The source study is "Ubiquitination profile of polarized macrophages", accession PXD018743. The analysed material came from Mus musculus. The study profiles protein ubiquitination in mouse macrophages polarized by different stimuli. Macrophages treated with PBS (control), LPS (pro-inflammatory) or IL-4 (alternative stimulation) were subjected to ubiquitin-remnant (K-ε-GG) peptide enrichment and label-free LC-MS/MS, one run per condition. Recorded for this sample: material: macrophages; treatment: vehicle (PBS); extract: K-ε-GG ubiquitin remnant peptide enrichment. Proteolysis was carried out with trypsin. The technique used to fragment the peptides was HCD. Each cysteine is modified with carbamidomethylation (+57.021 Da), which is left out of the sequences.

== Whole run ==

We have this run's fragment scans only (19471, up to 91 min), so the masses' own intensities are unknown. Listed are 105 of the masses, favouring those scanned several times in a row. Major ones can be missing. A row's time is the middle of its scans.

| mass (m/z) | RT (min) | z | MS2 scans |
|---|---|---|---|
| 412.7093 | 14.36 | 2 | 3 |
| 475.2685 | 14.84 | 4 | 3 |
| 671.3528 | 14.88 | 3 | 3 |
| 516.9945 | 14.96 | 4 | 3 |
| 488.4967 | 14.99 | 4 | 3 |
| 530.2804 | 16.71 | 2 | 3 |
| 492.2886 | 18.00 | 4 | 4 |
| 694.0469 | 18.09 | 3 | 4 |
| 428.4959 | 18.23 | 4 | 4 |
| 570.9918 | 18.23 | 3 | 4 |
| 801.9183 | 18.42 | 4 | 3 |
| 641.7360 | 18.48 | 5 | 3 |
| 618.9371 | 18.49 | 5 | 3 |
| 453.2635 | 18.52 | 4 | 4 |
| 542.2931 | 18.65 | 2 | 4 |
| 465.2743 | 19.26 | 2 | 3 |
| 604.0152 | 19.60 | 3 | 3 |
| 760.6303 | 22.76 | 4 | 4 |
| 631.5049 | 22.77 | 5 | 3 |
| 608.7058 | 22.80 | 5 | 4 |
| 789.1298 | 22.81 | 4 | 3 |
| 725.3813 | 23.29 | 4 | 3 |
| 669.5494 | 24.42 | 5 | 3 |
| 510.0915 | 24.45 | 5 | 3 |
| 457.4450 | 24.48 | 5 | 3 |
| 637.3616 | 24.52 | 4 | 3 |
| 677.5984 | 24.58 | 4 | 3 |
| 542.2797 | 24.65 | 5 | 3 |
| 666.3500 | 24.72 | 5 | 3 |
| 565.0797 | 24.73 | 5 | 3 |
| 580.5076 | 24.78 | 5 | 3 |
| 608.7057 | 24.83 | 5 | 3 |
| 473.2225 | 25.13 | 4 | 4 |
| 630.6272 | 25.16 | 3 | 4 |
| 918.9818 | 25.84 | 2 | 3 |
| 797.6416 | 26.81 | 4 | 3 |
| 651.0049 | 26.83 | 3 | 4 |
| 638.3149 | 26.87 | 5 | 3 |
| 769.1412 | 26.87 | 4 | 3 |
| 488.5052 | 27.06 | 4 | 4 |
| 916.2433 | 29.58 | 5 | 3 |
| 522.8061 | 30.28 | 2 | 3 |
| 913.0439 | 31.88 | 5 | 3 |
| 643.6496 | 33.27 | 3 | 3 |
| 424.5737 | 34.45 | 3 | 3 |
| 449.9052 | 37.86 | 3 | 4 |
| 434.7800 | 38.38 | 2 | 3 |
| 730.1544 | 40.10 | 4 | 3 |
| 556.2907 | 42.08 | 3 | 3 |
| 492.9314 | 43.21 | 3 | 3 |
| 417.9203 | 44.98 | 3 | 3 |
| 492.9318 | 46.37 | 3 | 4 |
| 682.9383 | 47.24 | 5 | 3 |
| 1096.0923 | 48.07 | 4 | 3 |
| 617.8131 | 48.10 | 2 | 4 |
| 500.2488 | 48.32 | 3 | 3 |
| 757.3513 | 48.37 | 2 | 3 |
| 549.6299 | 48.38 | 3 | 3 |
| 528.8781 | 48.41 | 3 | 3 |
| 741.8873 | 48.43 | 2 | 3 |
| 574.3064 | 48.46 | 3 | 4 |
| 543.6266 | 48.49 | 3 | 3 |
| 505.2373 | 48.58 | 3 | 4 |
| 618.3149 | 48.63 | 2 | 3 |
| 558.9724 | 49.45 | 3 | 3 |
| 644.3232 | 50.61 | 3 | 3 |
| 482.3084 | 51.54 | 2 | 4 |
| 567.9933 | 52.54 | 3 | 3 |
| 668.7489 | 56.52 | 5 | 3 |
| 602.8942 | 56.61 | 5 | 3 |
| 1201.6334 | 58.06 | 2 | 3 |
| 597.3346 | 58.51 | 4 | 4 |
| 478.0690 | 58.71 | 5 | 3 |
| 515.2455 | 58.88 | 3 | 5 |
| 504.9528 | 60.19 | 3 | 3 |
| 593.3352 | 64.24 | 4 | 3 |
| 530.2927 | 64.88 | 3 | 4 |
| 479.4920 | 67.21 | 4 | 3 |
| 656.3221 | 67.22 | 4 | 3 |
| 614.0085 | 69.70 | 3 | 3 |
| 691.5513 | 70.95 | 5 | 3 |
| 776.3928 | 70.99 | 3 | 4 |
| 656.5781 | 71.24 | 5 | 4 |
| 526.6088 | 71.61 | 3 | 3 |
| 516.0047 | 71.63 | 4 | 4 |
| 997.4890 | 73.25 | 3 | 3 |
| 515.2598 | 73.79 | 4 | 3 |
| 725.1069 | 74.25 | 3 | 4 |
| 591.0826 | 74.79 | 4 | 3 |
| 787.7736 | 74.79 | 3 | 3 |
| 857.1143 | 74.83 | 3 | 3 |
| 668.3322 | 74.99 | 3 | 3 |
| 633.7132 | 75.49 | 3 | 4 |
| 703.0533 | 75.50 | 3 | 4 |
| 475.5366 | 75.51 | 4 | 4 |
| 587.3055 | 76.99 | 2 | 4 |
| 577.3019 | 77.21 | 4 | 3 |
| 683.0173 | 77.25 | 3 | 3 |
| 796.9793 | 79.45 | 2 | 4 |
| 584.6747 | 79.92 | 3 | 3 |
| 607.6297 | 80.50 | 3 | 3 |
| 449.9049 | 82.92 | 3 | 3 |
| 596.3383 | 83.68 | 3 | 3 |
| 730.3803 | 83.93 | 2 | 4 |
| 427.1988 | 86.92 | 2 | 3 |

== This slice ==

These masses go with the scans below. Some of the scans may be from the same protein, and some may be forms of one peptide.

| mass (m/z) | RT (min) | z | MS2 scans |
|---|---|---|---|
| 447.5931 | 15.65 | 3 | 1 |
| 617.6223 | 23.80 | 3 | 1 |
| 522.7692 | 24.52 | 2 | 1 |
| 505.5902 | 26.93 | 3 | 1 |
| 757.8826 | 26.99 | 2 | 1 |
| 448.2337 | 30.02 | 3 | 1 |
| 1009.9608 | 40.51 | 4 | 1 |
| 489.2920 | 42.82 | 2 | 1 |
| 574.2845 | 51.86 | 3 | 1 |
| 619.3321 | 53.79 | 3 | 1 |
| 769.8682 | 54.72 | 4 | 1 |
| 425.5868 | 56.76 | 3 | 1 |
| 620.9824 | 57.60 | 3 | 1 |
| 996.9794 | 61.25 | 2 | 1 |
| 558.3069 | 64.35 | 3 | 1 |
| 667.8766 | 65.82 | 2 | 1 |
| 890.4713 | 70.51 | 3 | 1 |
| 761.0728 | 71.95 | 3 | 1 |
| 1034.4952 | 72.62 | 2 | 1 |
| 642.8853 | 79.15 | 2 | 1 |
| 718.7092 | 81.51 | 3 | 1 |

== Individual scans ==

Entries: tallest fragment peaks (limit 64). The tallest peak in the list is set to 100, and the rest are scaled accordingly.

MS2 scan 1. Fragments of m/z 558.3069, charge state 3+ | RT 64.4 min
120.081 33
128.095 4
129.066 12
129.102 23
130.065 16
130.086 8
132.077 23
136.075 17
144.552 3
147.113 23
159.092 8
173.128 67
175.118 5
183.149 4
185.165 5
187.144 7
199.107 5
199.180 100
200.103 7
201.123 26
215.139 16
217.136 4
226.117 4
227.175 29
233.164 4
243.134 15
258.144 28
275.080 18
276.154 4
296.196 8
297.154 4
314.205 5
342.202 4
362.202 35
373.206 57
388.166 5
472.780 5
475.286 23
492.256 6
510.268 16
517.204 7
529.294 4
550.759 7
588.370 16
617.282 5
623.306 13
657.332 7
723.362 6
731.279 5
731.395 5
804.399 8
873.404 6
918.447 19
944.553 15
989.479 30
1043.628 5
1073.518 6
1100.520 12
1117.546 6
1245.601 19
Plausible peptides:
  NCIEIVNK[+114.0429]LISQK | 0.99
From: E3 UFM1-protein ligase 1 (Ufl1, Q8CCJ3)
Matched peaks: y3 = 362.20 | y2-NH3 = 258.14 | y1 = 147.11 | y1-H2O = 129.10 | y4 = 475.29 | b2 = 275.08 | y5 = 588.37 | y7 = 944.55 | internal-LIS-H2O = 296.20 | y1-NH3 = 130.09 | b4 = 517.20 | b3 = 388.17 | y8 = 1043.63 | internal-LIS = 314.21 | y7++ = 472.78 | internal-EIV = 342.20

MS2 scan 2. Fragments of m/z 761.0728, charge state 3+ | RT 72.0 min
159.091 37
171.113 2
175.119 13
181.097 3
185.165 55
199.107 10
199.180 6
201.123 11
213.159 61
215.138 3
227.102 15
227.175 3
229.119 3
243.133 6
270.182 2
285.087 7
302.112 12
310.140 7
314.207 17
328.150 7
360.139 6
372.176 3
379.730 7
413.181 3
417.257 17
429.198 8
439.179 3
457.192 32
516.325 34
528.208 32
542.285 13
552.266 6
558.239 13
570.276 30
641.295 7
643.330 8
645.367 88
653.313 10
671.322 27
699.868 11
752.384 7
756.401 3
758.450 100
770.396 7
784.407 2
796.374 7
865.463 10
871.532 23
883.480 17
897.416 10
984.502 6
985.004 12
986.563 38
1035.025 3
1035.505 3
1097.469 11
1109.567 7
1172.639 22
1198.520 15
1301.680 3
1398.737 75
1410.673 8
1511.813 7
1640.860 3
Plausible peptides:
  LVTPTEELPEWDIIEVK[+114.0429]R | 0.99
From: WD repeat-containing protein 41 (Wdr41, Q3UDP0)
Matched peaks: y5 = 758.45 | y4 = 645.37 | y10 = 1398.74 | b2 = 213.16 | a2 = 185.17 | y7 = 986.56 | immonium W = 159.09 | y3 = 516.33 | internal-PEWD = 528.21 | internal-PTEE = 457.19 | internal-PTEEL = 570.28 | y6 = 871.53 | y8 = 1172.64 | b8 = 883.48 | y2 = 417.26 | b3 = 314.21 | internal-PE = 227.10 | y1 = 175.12 | internal-WD = 302.11 | y15++ 13C = 985.00 | internal-VT = 201.12 | y10++ = 699.87 | b8-H2O = 865.46 | internal-TP = 199.11 | b12 = 1410.67 | internal-TPTE = 429.20 | internal-PEWDI = 641.30 | y5++ = 379.73 | b7 = 770.40 | internal-PTE = 328.15 | b7-H2O = 752.38 | b10 = 1109.57 | y11 = 1511.81 | internal-PTE-H2O = 310.14 | internal-TEE = 360.14 | y15++ = 984.50 | internal-EL = 243.13 | internal-II-CO = 199.18 | internal-EEL = 372.18 | y16++ = 1035.03 | y9 = 1301.68 | internal-PEW = 413.18 | internal-DI = 229.12 | y12 = 1640.86 | internal-II = 227.18 | internal-TP-H2O = 181.10 | internal-EL-CO = 215.14 | internal-TP-CO = 171.11

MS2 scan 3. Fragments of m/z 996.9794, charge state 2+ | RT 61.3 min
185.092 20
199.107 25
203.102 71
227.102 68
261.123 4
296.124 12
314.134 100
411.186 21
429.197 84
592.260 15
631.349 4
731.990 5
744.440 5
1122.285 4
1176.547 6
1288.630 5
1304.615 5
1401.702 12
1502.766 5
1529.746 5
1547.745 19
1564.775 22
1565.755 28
Plausible peptides:
  LFQK[+114.0429]LEENGDLYPESP | 0.90
From: WD repeat-containing protein 41 (Wdr41, Q3UDP0)
Matched peaks: y3-H2O = 314.13 | y4 = 429.20 | y2 = 203.10 | internal-PE = 227.10 | internal-PE-CO = 199.11 | b12 = 1564.78 | y4-H2O = 411.19 | y2-H2O = 185.09 | b12-NH3 = 1547.75 | y5 = 592.26 | b11 = 1401.70 | b10 = 1288.63 | b5 = 744.44 | b4 = 631.35 | internal-YP = 261.12

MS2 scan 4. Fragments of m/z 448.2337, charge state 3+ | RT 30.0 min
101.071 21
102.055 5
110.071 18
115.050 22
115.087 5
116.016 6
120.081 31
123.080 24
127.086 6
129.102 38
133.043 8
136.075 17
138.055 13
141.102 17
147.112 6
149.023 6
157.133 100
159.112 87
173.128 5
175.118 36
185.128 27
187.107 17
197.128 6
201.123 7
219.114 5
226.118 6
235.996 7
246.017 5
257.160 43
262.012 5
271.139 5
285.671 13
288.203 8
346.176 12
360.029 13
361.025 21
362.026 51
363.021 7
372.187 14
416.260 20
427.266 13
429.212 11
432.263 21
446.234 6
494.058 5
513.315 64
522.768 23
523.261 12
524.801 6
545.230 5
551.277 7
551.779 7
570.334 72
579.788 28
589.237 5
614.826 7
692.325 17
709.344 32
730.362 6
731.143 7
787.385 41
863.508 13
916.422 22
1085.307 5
Plausible peptides:
  ALK[+114.0429]EGCGPQLR | 0.99
From: Non-receptor tyrosine-protein kinase TYK2 (Tyk2, Q9R117)
Matched peaks: a2 = 157.13 | y5 = 570.33 | y4 = 513.32 | y4++ = 257.16 | y7 = 787.39 | y1 = 175.12 | y9++ = 579.79 | b2 = 185.13 | y8 = 916.42 | immonium Q = 101.07 | y3 = 416.26 | internal-K[+114.0429]E = 372.19 | b3 = 427.27 | y5++ = 285.67 | immonium C(cam) = 133.04 | y2 = 288.20 | y6 = 730.36 | internal-PQ = 226.12 | immonium E = 102.06 | internal-K[+114.0429]EGC = 589.24

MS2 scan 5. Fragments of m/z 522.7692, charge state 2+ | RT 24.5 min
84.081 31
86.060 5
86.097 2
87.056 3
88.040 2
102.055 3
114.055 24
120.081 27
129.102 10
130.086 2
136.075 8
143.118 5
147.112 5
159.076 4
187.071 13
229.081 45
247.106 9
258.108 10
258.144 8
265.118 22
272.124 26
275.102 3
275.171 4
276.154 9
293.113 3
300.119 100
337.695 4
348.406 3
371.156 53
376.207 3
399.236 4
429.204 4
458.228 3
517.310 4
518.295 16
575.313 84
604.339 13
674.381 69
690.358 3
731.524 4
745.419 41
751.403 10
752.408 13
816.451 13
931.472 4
Plausible peptides:
  [+42.0106]-ADAAVGK[+114.0429]EK | 0.99
From: Chromatin accessibility complex protein 1 (Chrac1, Q9JKP8)
Matched peaks: b3 = 300.12 | y4 = 575.31 | y5 = 674.38 | b4 = 371.16 | b2 = 229.08 | y6 = 745.42 | immonium K-NH3 = 84.08 | a3 = 272.12 | b1 = 114.06 | y3 = 518.30 | y7 = 816.45 | internal-DA = 187.07 | y1-H2O = 129.10 | internal-DAA = 258.11 | y2 = 276.15 | y2-H2O = 258.14 | y1 = 147.11 | a1 = 86.06 | internal-DA-CO = 159.08 | internal-VGK[+114.0429] = 399.24 | y5++ = 337.70 | y8 = 931.47 | immonium E = 102.06 | y1-NH3 = 130.09 | immonium D = 88.04

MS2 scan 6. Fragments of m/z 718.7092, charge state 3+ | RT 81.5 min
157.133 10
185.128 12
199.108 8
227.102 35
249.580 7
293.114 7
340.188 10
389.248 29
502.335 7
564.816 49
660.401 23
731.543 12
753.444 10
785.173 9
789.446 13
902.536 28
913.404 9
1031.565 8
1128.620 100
Plausible peptides:
  LASFYEMAIPELESAIK[+114.0429]K | 0.98
From: Activating signal cointegrator 1 complex subunit 2 (Ascc2, Q91WR3)
Matched peaks: y9 = 1128.62 | y9++ = 564.82 | internal-PE = 227.10 | y2 = 389.25 | y7 = 902.54 | y5 = 660.40 | y6 = 789.45 | b2 = 185.13 | internal-IPE = 340.19 | a2 = 157.13 | b8 = 913.40 | y8 = 1031.57 | internal-PE-CO = 199.11 | y3 = 502.34 | internal-YE = 293.11

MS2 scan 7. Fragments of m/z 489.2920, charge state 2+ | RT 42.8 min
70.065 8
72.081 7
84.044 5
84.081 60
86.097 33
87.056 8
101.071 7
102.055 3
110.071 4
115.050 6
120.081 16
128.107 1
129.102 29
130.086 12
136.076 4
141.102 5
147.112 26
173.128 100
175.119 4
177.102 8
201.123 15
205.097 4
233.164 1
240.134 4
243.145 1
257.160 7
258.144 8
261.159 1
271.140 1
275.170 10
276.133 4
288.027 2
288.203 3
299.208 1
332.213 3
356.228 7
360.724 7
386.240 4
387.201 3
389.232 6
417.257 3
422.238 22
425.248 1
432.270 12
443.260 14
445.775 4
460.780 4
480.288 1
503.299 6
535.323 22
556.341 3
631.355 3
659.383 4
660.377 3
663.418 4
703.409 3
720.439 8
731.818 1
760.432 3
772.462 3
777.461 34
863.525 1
Plausible peptides:
  SLK[+114.0429]LFQK | 0.95
From: WD repeat-containing protein 41 (Wdr41, Q3UDP0) (or a close relative)
Matched peaks: a2 = 173.13 | immonium K-NH3 = 84.08 | y5 = 777.46 | immonium L/I = 86.10 | y1-H2O = 129.10 | y1 = 147.11 | y4 = 535.32 | y3 = 422.24 | immonium F = 120.08 | b2 = 201.12 | b3 = 443.26 | y1-NH3 = 130.09 | y2 = 275.17 | y2-NH3 = 258.14 | y2-H2O = 257.16 | internal-LK[+114.0429] = 356.23 | immonium Q = 101.07 | y5++ = 389.23 | internal-K[+114.0429]LF = 503.30 | immonium Q-NH3 = 84.04 | y6++ = 445.78 | internal-FQ = 276.13 | y5-NH3 = 760.43 | internal-K[+114.0429]LFQ = 631.36 | b5 = 703.41 | b4 = 556.34 | b3-H2O = 425.25 | prec-H2O++ = 480.29 | internal-LF = 261.16 | internal-LF-CO = 233.16

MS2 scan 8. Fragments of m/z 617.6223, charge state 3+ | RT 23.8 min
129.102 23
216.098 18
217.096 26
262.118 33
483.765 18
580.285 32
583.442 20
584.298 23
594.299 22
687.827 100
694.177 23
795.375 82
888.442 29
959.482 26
Plausible peptides:
  FNSQSQAEAHYK[+114.0429]GNR | 0.90
From: Zinc finger protein 385A (Znf385a, Q8VD12)
Matched peaks: y11++ = 687.83 | y13++ = 795.38 | b2 = 262.12 | y9++ = 580.29 | y6 = 888.44 | y7 = 959.48 | internal-SQ = 216.10

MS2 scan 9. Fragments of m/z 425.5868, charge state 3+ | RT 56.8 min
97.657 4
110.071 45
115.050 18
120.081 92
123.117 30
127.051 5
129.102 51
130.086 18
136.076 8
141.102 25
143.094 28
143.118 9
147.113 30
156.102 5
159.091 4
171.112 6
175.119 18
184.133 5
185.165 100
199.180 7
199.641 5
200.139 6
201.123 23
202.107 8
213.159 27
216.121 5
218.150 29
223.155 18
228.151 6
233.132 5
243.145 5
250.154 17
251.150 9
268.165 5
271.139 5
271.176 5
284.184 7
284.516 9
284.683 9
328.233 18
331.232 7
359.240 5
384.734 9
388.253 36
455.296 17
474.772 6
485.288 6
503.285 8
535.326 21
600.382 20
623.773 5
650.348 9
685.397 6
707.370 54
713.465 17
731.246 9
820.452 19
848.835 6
Plausible peptides:
  LVK[+114.0429]IGDFGLAK | 0.99
From: Non-receptor tyrosine-protein kinase TYK2 (Tyk2, Q9R117)
Matched peaks: a2 = 185.17 | immonium F = 120.08 | y7 = 707.37 | y1-H2O = 129.10 | y4 = 388.25 | y1 = 147.11 | y2 = 218.15 | b2 = 213.16 | y2-NH3 = 201.12 | y5 = 535.33 | y8 = 820.45 | y1-NH3 = 130.09 | b3 = 455.30 | internal-IG-CO = 143.12 | y6 = 650.35 | y3 = 331.23 | internal-IG = 171.11 | y2-H2O = 200.14 | b3++ = 228.15 | y5++ = 268.17

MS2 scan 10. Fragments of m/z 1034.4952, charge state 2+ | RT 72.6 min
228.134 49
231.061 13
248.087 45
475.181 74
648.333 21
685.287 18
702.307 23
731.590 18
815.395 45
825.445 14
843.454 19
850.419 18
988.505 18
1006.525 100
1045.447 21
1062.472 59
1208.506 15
Plausible peptides:
  GVTTK[+114.0429]ELYPDFDLNLND | 0.60
From: Isoform 2 of DNA repair protein SWI5 homolog (Swi5, Q8K3D3-2) (or a close relative), if the peptide is right
Matched peaks: b8 = 1006.53 | internal-PDFD = 475.18 | y9 = 1062.47 | internal-LN = 228.13 | y2 = 248.09 | internal-PDFDLN = 702.31 | y9-NH3 = 1045.45 | internal-K[+114.0429]ELY = 648.33 | b7 = 843.45 | b8-H2O = 988.51 | y10-NH3 = 1208.51 | b7-H2O = 825.45 | y2-NH3 = 231.06

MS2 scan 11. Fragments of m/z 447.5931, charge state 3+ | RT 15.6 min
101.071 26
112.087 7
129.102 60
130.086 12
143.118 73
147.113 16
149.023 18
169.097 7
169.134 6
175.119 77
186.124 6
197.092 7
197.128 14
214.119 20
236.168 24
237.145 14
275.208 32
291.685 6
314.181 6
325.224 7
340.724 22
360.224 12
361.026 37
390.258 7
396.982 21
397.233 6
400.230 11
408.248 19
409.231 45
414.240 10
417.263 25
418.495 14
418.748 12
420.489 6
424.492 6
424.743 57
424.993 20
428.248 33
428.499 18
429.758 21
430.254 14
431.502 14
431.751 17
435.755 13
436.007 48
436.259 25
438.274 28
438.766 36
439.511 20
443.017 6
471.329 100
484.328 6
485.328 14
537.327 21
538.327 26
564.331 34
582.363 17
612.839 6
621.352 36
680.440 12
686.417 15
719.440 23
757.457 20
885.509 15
Plausible peptides:
  VNK[+114.0429]QASQPVKK | 0.99
From: WD repeat-containing protein 41 (Wdr41, Q3UDP0)
Matched peaks: y4 = 471.33 | y1-H2O = 129.10 | y10++ = 621.35 | y9++ = 564.33 | y2 = 275.21 | immonium Q = 101.07 | y4++ = 236.17 | y7 = 757.46 | b2 = 214.12 | y5-NH3 = 582.36 | y1 = 147.11 | y6 = 686.42 | y8 = 885.51 | y1-NH3 = 130.09 | internal-PVK = 325.22 | b2-NH3 = 197.09 | y5-NH3++ = 291.69 | y10-NH3++ = 612.84 | a2 = 186.12

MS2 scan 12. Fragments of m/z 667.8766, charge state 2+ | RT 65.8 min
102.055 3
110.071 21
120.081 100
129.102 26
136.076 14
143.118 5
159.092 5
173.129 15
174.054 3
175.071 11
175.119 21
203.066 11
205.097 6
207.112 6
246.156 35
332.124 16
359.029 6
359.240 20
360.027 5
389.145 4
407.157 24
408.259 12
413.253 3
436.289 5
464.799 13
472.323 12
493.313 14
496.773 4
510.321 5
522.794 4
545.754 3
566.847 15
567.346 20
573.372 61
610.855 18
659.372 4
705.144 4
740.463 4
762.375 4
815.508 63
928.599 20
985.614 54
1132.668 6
Plausible peptides:
  DSFGLK[+114.0429]TLLAR | 0.99
From: Lysosomal thioesterase PPT2 (Ppt2, O35448)
Matched peaks: immonium F = 120.08 | y6 = 815.51 | y5 = 573.37 | y8 = 985.61 | y2 = 246.16 | b4 = 407.16 | y1 = 175.12 | y3 = 359.24 | y9++ 13C = 567.35 | y7 = 928.60 | b3-H2O = 332.12 | y9++ = 566.85 | y8++ = 493.31 | y7++ = 464.80 | y6++ = 408.26 | y4 = 472.32 | b2 = 203.07 | a2 = 175.07 | internal-FG = 205.10 | y9 = 1132.67 | b4-H2O = 389.15 | prec-NH3++ = 659.37 | b6 = 762.38 | internal-GLK[+114.0429] = 413.25

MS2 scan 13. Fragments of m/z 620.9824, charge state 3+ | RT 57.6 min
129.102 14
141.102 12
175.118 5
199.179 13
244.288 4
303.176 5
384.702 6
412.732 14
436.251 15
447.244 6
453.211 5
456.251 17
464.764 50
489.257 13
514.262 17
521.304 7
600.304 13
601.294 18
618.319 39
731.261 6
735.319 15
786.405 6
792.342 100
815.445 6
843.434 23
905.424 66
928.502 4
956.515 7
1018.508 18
Plausible peptides:
  RLEDSK[+114.0429]LLGDMWQR | 0.99
From: Activating signal cointegrator 1 complex subunit 2 (Ascc2, Q91WR3)
Matched peaks: y6 = 792.34 | y7 = 905.42 | b6 = 843.43 | y8 = 1018.51 | b5 = 601.29 | b4 = 514.26 | y5 = 735.32 | y3 = 489.26 | b7 = 956.52 | y2 = 303.18 | y1 = 175.12 | y7++ = 453.21

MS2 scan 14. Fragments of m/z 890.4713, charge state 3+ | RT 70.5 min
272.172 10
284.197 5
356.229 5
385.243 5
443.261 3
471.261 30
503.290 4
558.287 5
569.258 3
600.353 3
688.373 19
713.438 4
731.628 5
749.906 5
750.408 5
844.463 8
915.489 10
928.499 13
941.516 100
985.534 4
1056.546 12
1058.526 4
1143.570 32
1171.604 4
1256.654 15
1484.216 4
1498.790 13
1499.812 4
Plausible peptides:
  LGLEEGTNPFIK[+114.0429]LSDPGVGQGALSR | 0.99
From: Non-receptor tyrosine-protein kinase TYK2 (Tyk2, Q9R117)
Matched peaks: y10 = 941.52 | y12 = 1143.57 | y10++ = 471.26 | y7 = 688.37 | y13 = 1256.65 | y17++ = 928.50 | y14 = 1498.79 | y11 = 1056.55 | y9 = 844.46 | internal-IK[+114.0429] = 356.23 | y14++ 13C = 750.41 | internal-K[+114.0429]LSD = 558.29 | y14++ = 749.91 | b3 = 284.20 | b10 = 1058.53 | internal-PFIK[+114.0429]L = 713.44 | y5 = 503.29 | y18++ = 985.53 | b11 = 1171.60 | internal-PFIK[+114.0429] = 600.35 | internal-K[+114.0429]LS = 443.26

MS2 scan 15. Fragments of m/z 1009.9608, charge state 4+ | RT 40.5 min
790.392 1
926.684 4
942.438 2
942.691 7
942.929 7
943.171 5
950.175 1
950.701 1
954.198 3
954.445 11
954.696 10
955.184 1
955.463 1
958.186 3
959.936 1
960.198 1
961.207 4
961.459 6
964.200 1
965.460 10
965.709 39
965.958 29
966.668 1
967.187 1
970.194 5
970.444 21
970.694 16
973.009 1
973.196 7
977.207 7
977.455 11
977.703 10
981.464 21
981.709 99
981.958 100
Plausible peptides: no peptide assigned

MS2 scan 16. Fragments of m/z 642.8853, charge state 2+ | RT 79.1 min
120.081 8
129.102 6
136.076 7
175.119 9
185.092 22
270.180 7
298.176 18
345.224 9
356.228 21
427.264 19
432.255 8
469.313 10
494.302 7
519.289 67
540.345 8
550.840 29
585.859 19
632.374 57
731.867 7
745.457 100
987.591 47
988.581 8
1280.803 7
Plausible peptides:
  [+42.0106]-AALK[+114.0429]LLSSGLR | 0.99
From: Succinyl-CoA:3-ketoacid coenzyme A transferase 1, mitochondrial (Oxct1, Q9D0K2)
Matched peaks: y7 = 745.46 | y5 = 519.29 | y6 = 632.37 | y8 = 987.59 | y9++ = 550.84 | b2 = 185.09 | internal-LK[+114.0429] = 356.23 | b7++ = 427.26 | b3 = 298.18 | internal-LK[+114.0429]L = 469.31 | y1 = 175.12 | y3 = 345.22 | y4 = 432.26 | y8++ = 494.30 | a3 = 270.18

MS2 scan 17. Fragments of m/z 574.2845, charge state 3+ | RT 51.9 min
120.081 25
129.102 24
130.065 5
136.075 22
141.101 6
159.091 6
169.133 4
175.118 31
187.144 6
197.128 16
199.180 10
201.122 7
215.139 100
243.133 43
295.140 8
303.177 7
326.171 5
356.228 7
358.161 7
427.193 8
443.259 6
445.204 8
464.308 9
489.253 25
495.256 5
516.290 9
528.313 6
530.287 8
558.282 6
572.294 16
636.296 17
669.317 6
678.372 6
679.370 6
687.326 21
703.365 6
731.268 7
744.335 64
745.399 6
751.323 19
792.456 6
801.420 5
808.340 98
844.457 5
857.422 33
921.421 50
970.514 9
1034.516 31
Against scan 13, the neutral mass is about 140.09 Da lighter. Recurring here: scan 13's y1, y2 and y3.
Plausible peptides:
  LEDSK[+114.0429]LLGDM[+15.9949]WQR | 0.99
From: Activating signal cointegrator 1 complex subunit 2 (Ascc2, Q91WR3)
Matched peaks: a2 = 215.14 | y6 = 808.34 | y6-CH4SO = 744.34 | y7 = 921.42 | b2 = 243.13 | y7-CH4SO = 857.42 | y8 = 1034.52 | y1 = 175.12 | y3 = 489.25 | b5 = 687.33 | y5 = 751.32 | y4 = 636.30 | y4-CH4SO = 572.29 | b8 = 970.51 | internal-DSK[+114.0429] = 445.20 | internal-DSK[+114.0429]-H2O = 427.19 | y2 = 303.18 | internal-K[+114.0429]L = 356.23 | b3 = 358.16 | internal-SK[+114.0429]L = 443.26 | immonium W = 159.09 | b5-H2O = 669.32

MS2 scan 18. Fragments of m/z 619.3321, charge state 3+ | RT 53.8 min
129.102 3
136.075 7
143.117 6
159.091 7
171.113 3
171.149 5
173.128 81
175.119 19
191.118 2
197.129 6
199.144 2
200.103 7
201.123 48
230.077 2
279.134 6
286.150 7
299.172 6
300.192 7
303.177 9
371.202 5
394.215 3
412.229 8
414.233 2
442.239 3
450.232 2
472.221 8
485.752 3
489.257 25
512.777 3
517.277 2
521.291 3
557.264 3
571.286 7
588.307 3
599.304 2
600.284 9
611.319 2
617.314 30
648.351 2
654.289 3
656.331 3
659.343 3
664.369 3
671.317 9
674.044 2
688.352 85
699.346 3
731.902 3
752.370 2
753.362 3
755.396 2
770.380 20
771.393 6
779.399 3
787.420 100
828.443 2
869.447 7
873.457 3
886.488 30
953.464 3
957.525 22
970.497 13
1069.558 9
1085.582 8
Plausible peptides:
  SLVNDK[+114.0429]QAVVAQWQR | 0.99
From: Activating signal cointegrator 1 complex subunit 2 (Ascc2, Q91WR3)
Matched peaks: y6 = 787.42 | y5 = 688.35 | a2 = 173.13 | b2 = 201.12 | y7 = 886.49 | y4 = 617.31 | y3 = 489.26 | y8 = 957.53 | y1 = 175.12 | b8 = 970.50 | y4-NH3 = 600.28 | b9 = 1069.56 | y2 = 303.18 | y9 = 1085.58 | b3 = 300.19 | immonium W = 159.09 | y2-NH3 = 286.15 | internal-QA = 200.10 | internal-VNDK[+114.0429] = 571.29 | b6 = 771.39 | internal-QAV = 299.17 | internal-AV-CO = 143.12 | internal-VV-CO = 171.15 | internal-K[+114.0429]Q = 371.20 | internal-AV = 171.11 | internal-K[+114.0429]QA = 442.24 | y10++ = 664.37 | y6++ = 394.22 | b8++ = 485.75 | b8-NH3 = 953.46 | internal-DK[+114.0429]QA = 557.26 | internal-VV = 199.14 | b4 = 414.23 | internal-ND = 230.08 | y4-H2O = 599.30 | b7++ = 450.23

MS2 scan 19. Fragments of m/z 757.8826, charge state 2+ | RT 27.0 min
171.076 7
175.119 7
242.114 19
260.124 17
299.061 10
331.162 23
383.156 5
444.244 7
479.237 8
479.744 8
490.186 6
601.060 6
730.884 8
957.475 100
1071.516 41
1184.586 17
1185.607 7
Plausible peptides:
  TSAALNPEQK[+114.0429]ADR | 0.90
From: Activating signal cointegrator 1 complex subunit 2 (Ascc2, Q91WR3)
Matched peaks: y7 = 957.48 | y8 = 1071.52 | b4 = 331.16 | b3-H2O = 242.11 | y9 = 1184.59 | b3 = 260.12 | y7++ = 479.24 | y1 = 175.12 | b2-H2O = 171.08 | b5 = 444.24

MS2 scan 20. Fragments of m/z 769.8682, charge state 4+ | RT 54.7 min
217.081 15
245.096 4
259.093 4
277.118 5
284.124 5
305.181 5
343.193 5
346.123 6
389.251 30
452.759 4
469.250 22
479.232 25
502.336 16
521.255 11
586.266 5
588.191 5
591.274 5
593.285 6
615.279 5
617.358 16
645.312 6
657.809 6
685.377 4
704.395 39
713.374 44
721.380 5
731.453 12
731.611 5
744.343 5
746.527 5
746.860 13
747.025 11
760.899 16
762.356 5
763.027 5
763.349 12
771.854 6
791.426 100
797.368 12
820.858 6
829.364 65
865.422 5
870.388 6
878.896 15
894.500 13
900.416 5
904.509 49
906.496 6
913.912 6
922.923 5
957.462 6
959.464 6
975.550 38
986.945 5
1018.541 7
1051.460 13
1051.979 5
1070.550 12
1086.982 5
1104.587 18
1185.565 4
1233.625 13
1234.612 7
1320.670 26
Plausible peptides:
  SPQRPFPM[+15.9949]IDENNDVSEEALSSDIK[+114.0429]K | 0.99
From: Isoform 2 of DNA repair protein SWI5 homolog (Swi5, Q8K3D3-2) (or a close relative)
Matched peaks: y6 = 791.43 | b14++ = 829.36 | y7 = 904.51 | b6 = 713.37 | y5 = 704.40 | y8 = 975.55 | y2 = 389.25 | y11 = 1320.67 | b8++ = 479.23 | b4 = 469.25 | y9 = 1104.59 | y4 = 617.36 | y3 = 502.34 | internal-SE = 217.08 | b15++ = 878.90 | y10 = 1233.63 | b18++ = 1051.46 | b13-NH3++ = 763.35 | b9 = 1070.55 | internal-SEE = 346.12 | b16-NH3++ = 913.91 | b10++ = 593.29 | b15-NH3++ = 870.39 | b14-NH3++ = 820.86 | b13++ = 771.85 | b11++ = 657.81 | b8 = 957.46 | b19++ = 1086.98 | y18-NH3++ = 1051.98 | b17++ = 986.95 | a6 = 685.38 | b10 = 1185.57 | y7++ = 452.76 | internal-EE = 259.09 | internal-PM[+15.9949] = 245.10

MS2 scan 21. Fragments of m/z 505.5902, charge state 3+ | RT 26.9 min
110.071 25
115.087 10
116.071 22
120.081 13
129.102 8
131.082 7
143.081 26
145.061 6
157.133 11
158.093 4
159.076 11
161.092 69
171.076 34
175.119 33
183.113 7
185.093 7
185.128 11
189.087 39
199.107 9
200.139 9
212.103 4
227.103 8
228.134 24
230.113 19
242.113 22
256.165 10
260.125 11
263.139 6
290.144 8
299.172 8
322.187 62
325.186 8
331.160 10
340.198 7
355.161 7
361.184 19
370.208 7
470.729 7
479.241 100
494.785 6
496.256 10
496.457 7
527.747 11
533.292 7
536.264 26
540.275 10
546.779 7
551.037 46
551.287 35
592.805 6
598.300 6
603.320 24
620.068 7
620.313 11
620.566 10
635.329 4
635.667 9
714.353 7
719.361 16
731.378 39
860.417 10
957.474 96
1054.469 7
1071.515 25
The same neutral mass as scan 19, in a different charge state and at about the same time. The peaks in common include that scan's b3, b4, y1, y7, y7++ and y8.
Plausible peptides:
  TSAALNPEQK[+114.0429]ADR | 0.99
From: Activating signal cointegrator 1 complex subunit 2 (Ascc2, Q91WR3)
Matched peaks: y7++ = 479.24 | y7 = 957.47 | a2 = 161.09 | y5 = 731.38 | b2 = 189.09 | b2-H2O = 171.08 | y1 = 175.12 | internal-AA = 143.08 | y8++ = 536.26 | y8 = 1071.52 | y4 = 603.32 | internal-LN = 228.13 | b3-H2O = 242.11 | internal-SAA = 230.11 | y3 = 361.18 | b3 = 260.13 | internal-SA = 159.08 | internal-AL-CO = 157.13 | internal-AL = 185.13 | y8-NH3++ = 527.75 | internal-AAL = 256.17 | internal-AA-CO = 115.09 | y6 = 860.42 | b4 = 331.16 | b6-H2O = 540.28 | internal-LN-CO = 200.14 | internal-PE-CO = 199.11 | internal-ALN = 299.17 | y2 = 290.14 | internal-LNP = 325.19 | internal-PE = 227.10 | internal-SA-CO = 131.08 | y7-NH3++ = 470.73 | y5-NH3 = 714.35 | internal-AALN = 370.21 | internal-PEQ = 355.16 | y9++ = 592.81 | y1-NH3 = 158.09 | internal-NP = 212.10

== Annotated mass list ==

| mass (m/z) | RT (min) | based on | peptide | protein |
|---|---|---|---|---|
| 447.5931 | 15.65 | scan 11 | VNK[+114.0429]QASQPVKK | Wdr41 |
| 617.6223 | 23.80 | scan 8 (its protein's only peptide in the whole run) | FNSQSQAEAHYK[+114.0429]GNR | Znf385a (rests on one peptide) |
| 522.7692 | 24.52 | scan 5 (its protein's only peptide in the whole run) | [+42.0106]-ADAAVGK[+114.0429]EK | Chrac1 (rests on one peptide) |
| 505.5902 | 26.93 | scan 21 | TSAALNPEQK[+114.0429]ADR | Ascc2 |
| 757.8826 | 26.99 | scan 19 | TSAALNPEQK[+114.0429]ADR | Ascc2 |
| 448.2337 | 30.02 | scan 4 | ALK[+114.0429]EGCGPQLR | Tyk2 |
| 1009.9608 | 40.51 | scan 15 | unknown | - |
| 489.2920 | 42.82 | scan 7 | SLK[+114.0429]LFQK | Wdr41 (or a close relative) |
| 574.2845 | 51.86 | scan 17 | LEDSK[+114.0429]LLGDM[+15.9949]WQR | Ascc2 |
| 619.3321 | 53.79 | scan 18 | SLVNDK[+114.0429]QAVVAQWQR | Ascc2 |
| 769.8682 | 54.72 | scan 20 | SPQRPFPM[+15.9949]IDENNDVSEEALSSDIK[+114.0429]K | Swi5 (or a close relative) |
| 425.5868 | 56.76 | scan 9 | LVK[+114.0429]IGDFGLAK | Tyk2 |
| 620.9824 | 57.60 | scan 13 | RLEDSK[+114.0429]LLGDMWQR | Ascc2 |
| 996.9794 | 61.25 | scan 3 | LFQK[+114.0429]LEENGDLYPESP | Wdr41 |
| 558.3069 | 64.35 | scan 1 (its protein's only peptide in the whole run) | NCIEIVNK[+114.0429]LISQK | Ufl1 (rests on one peptide) |
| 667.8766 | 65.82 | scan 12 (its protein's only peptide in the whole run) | DSFGLK[+114.0429]TLLAR | Ppt2 (rests on one peptide) |
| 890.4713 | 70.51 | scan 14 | LGLEEGTNPFIK[+114.0429]LSDPGVGQGALSR | Tyk2 |
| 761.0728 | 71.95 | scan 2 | LVTPTEELPEWDIIEVK[+114.0429]R | Wdr41 |
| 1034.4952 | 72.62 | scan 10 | GVTTK[+114.0429]ELYPDFDLNLND (uncertain) | Swi5 (or a close relative), if the peptide is right |
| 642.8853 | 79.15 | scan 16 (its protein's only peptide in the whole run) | [+42.0106]-AALK[+114.0429]LLSSGLR | Oxct1 (rests on one peptide) |
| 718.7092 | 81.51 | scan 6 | LASFYEMAIPELESAIK[+114.0429]K | Ascc2 |

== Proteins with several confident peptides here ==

- Scans 2, 3, 7 and 11: 4 peptides of WD repeat-containing protein 41 (Wdr41, Q3UDP0). These scans cover residues 200-217, 375-385 and 442-460 of its 460 residues. 1 of the peptides could also come from a close relative.
- Scans 4, 9 and 14: 3 peptides of Non-receptor tyrosine-protein kinase TYK2 (Tyk2, Q9R117). These scans cover residues 742-766, 928-938 and 1033-1043 of its 1184 residues.
- Scans 6, 13, 17, 18, 19 and 21: 5 peptides of Activating signal cointegrator 1 complex subunit 2 (Ascc2, Q91WR3). These scans cover residues 23-35, 279-296, 298-311 and 568-582 of its 749 residues.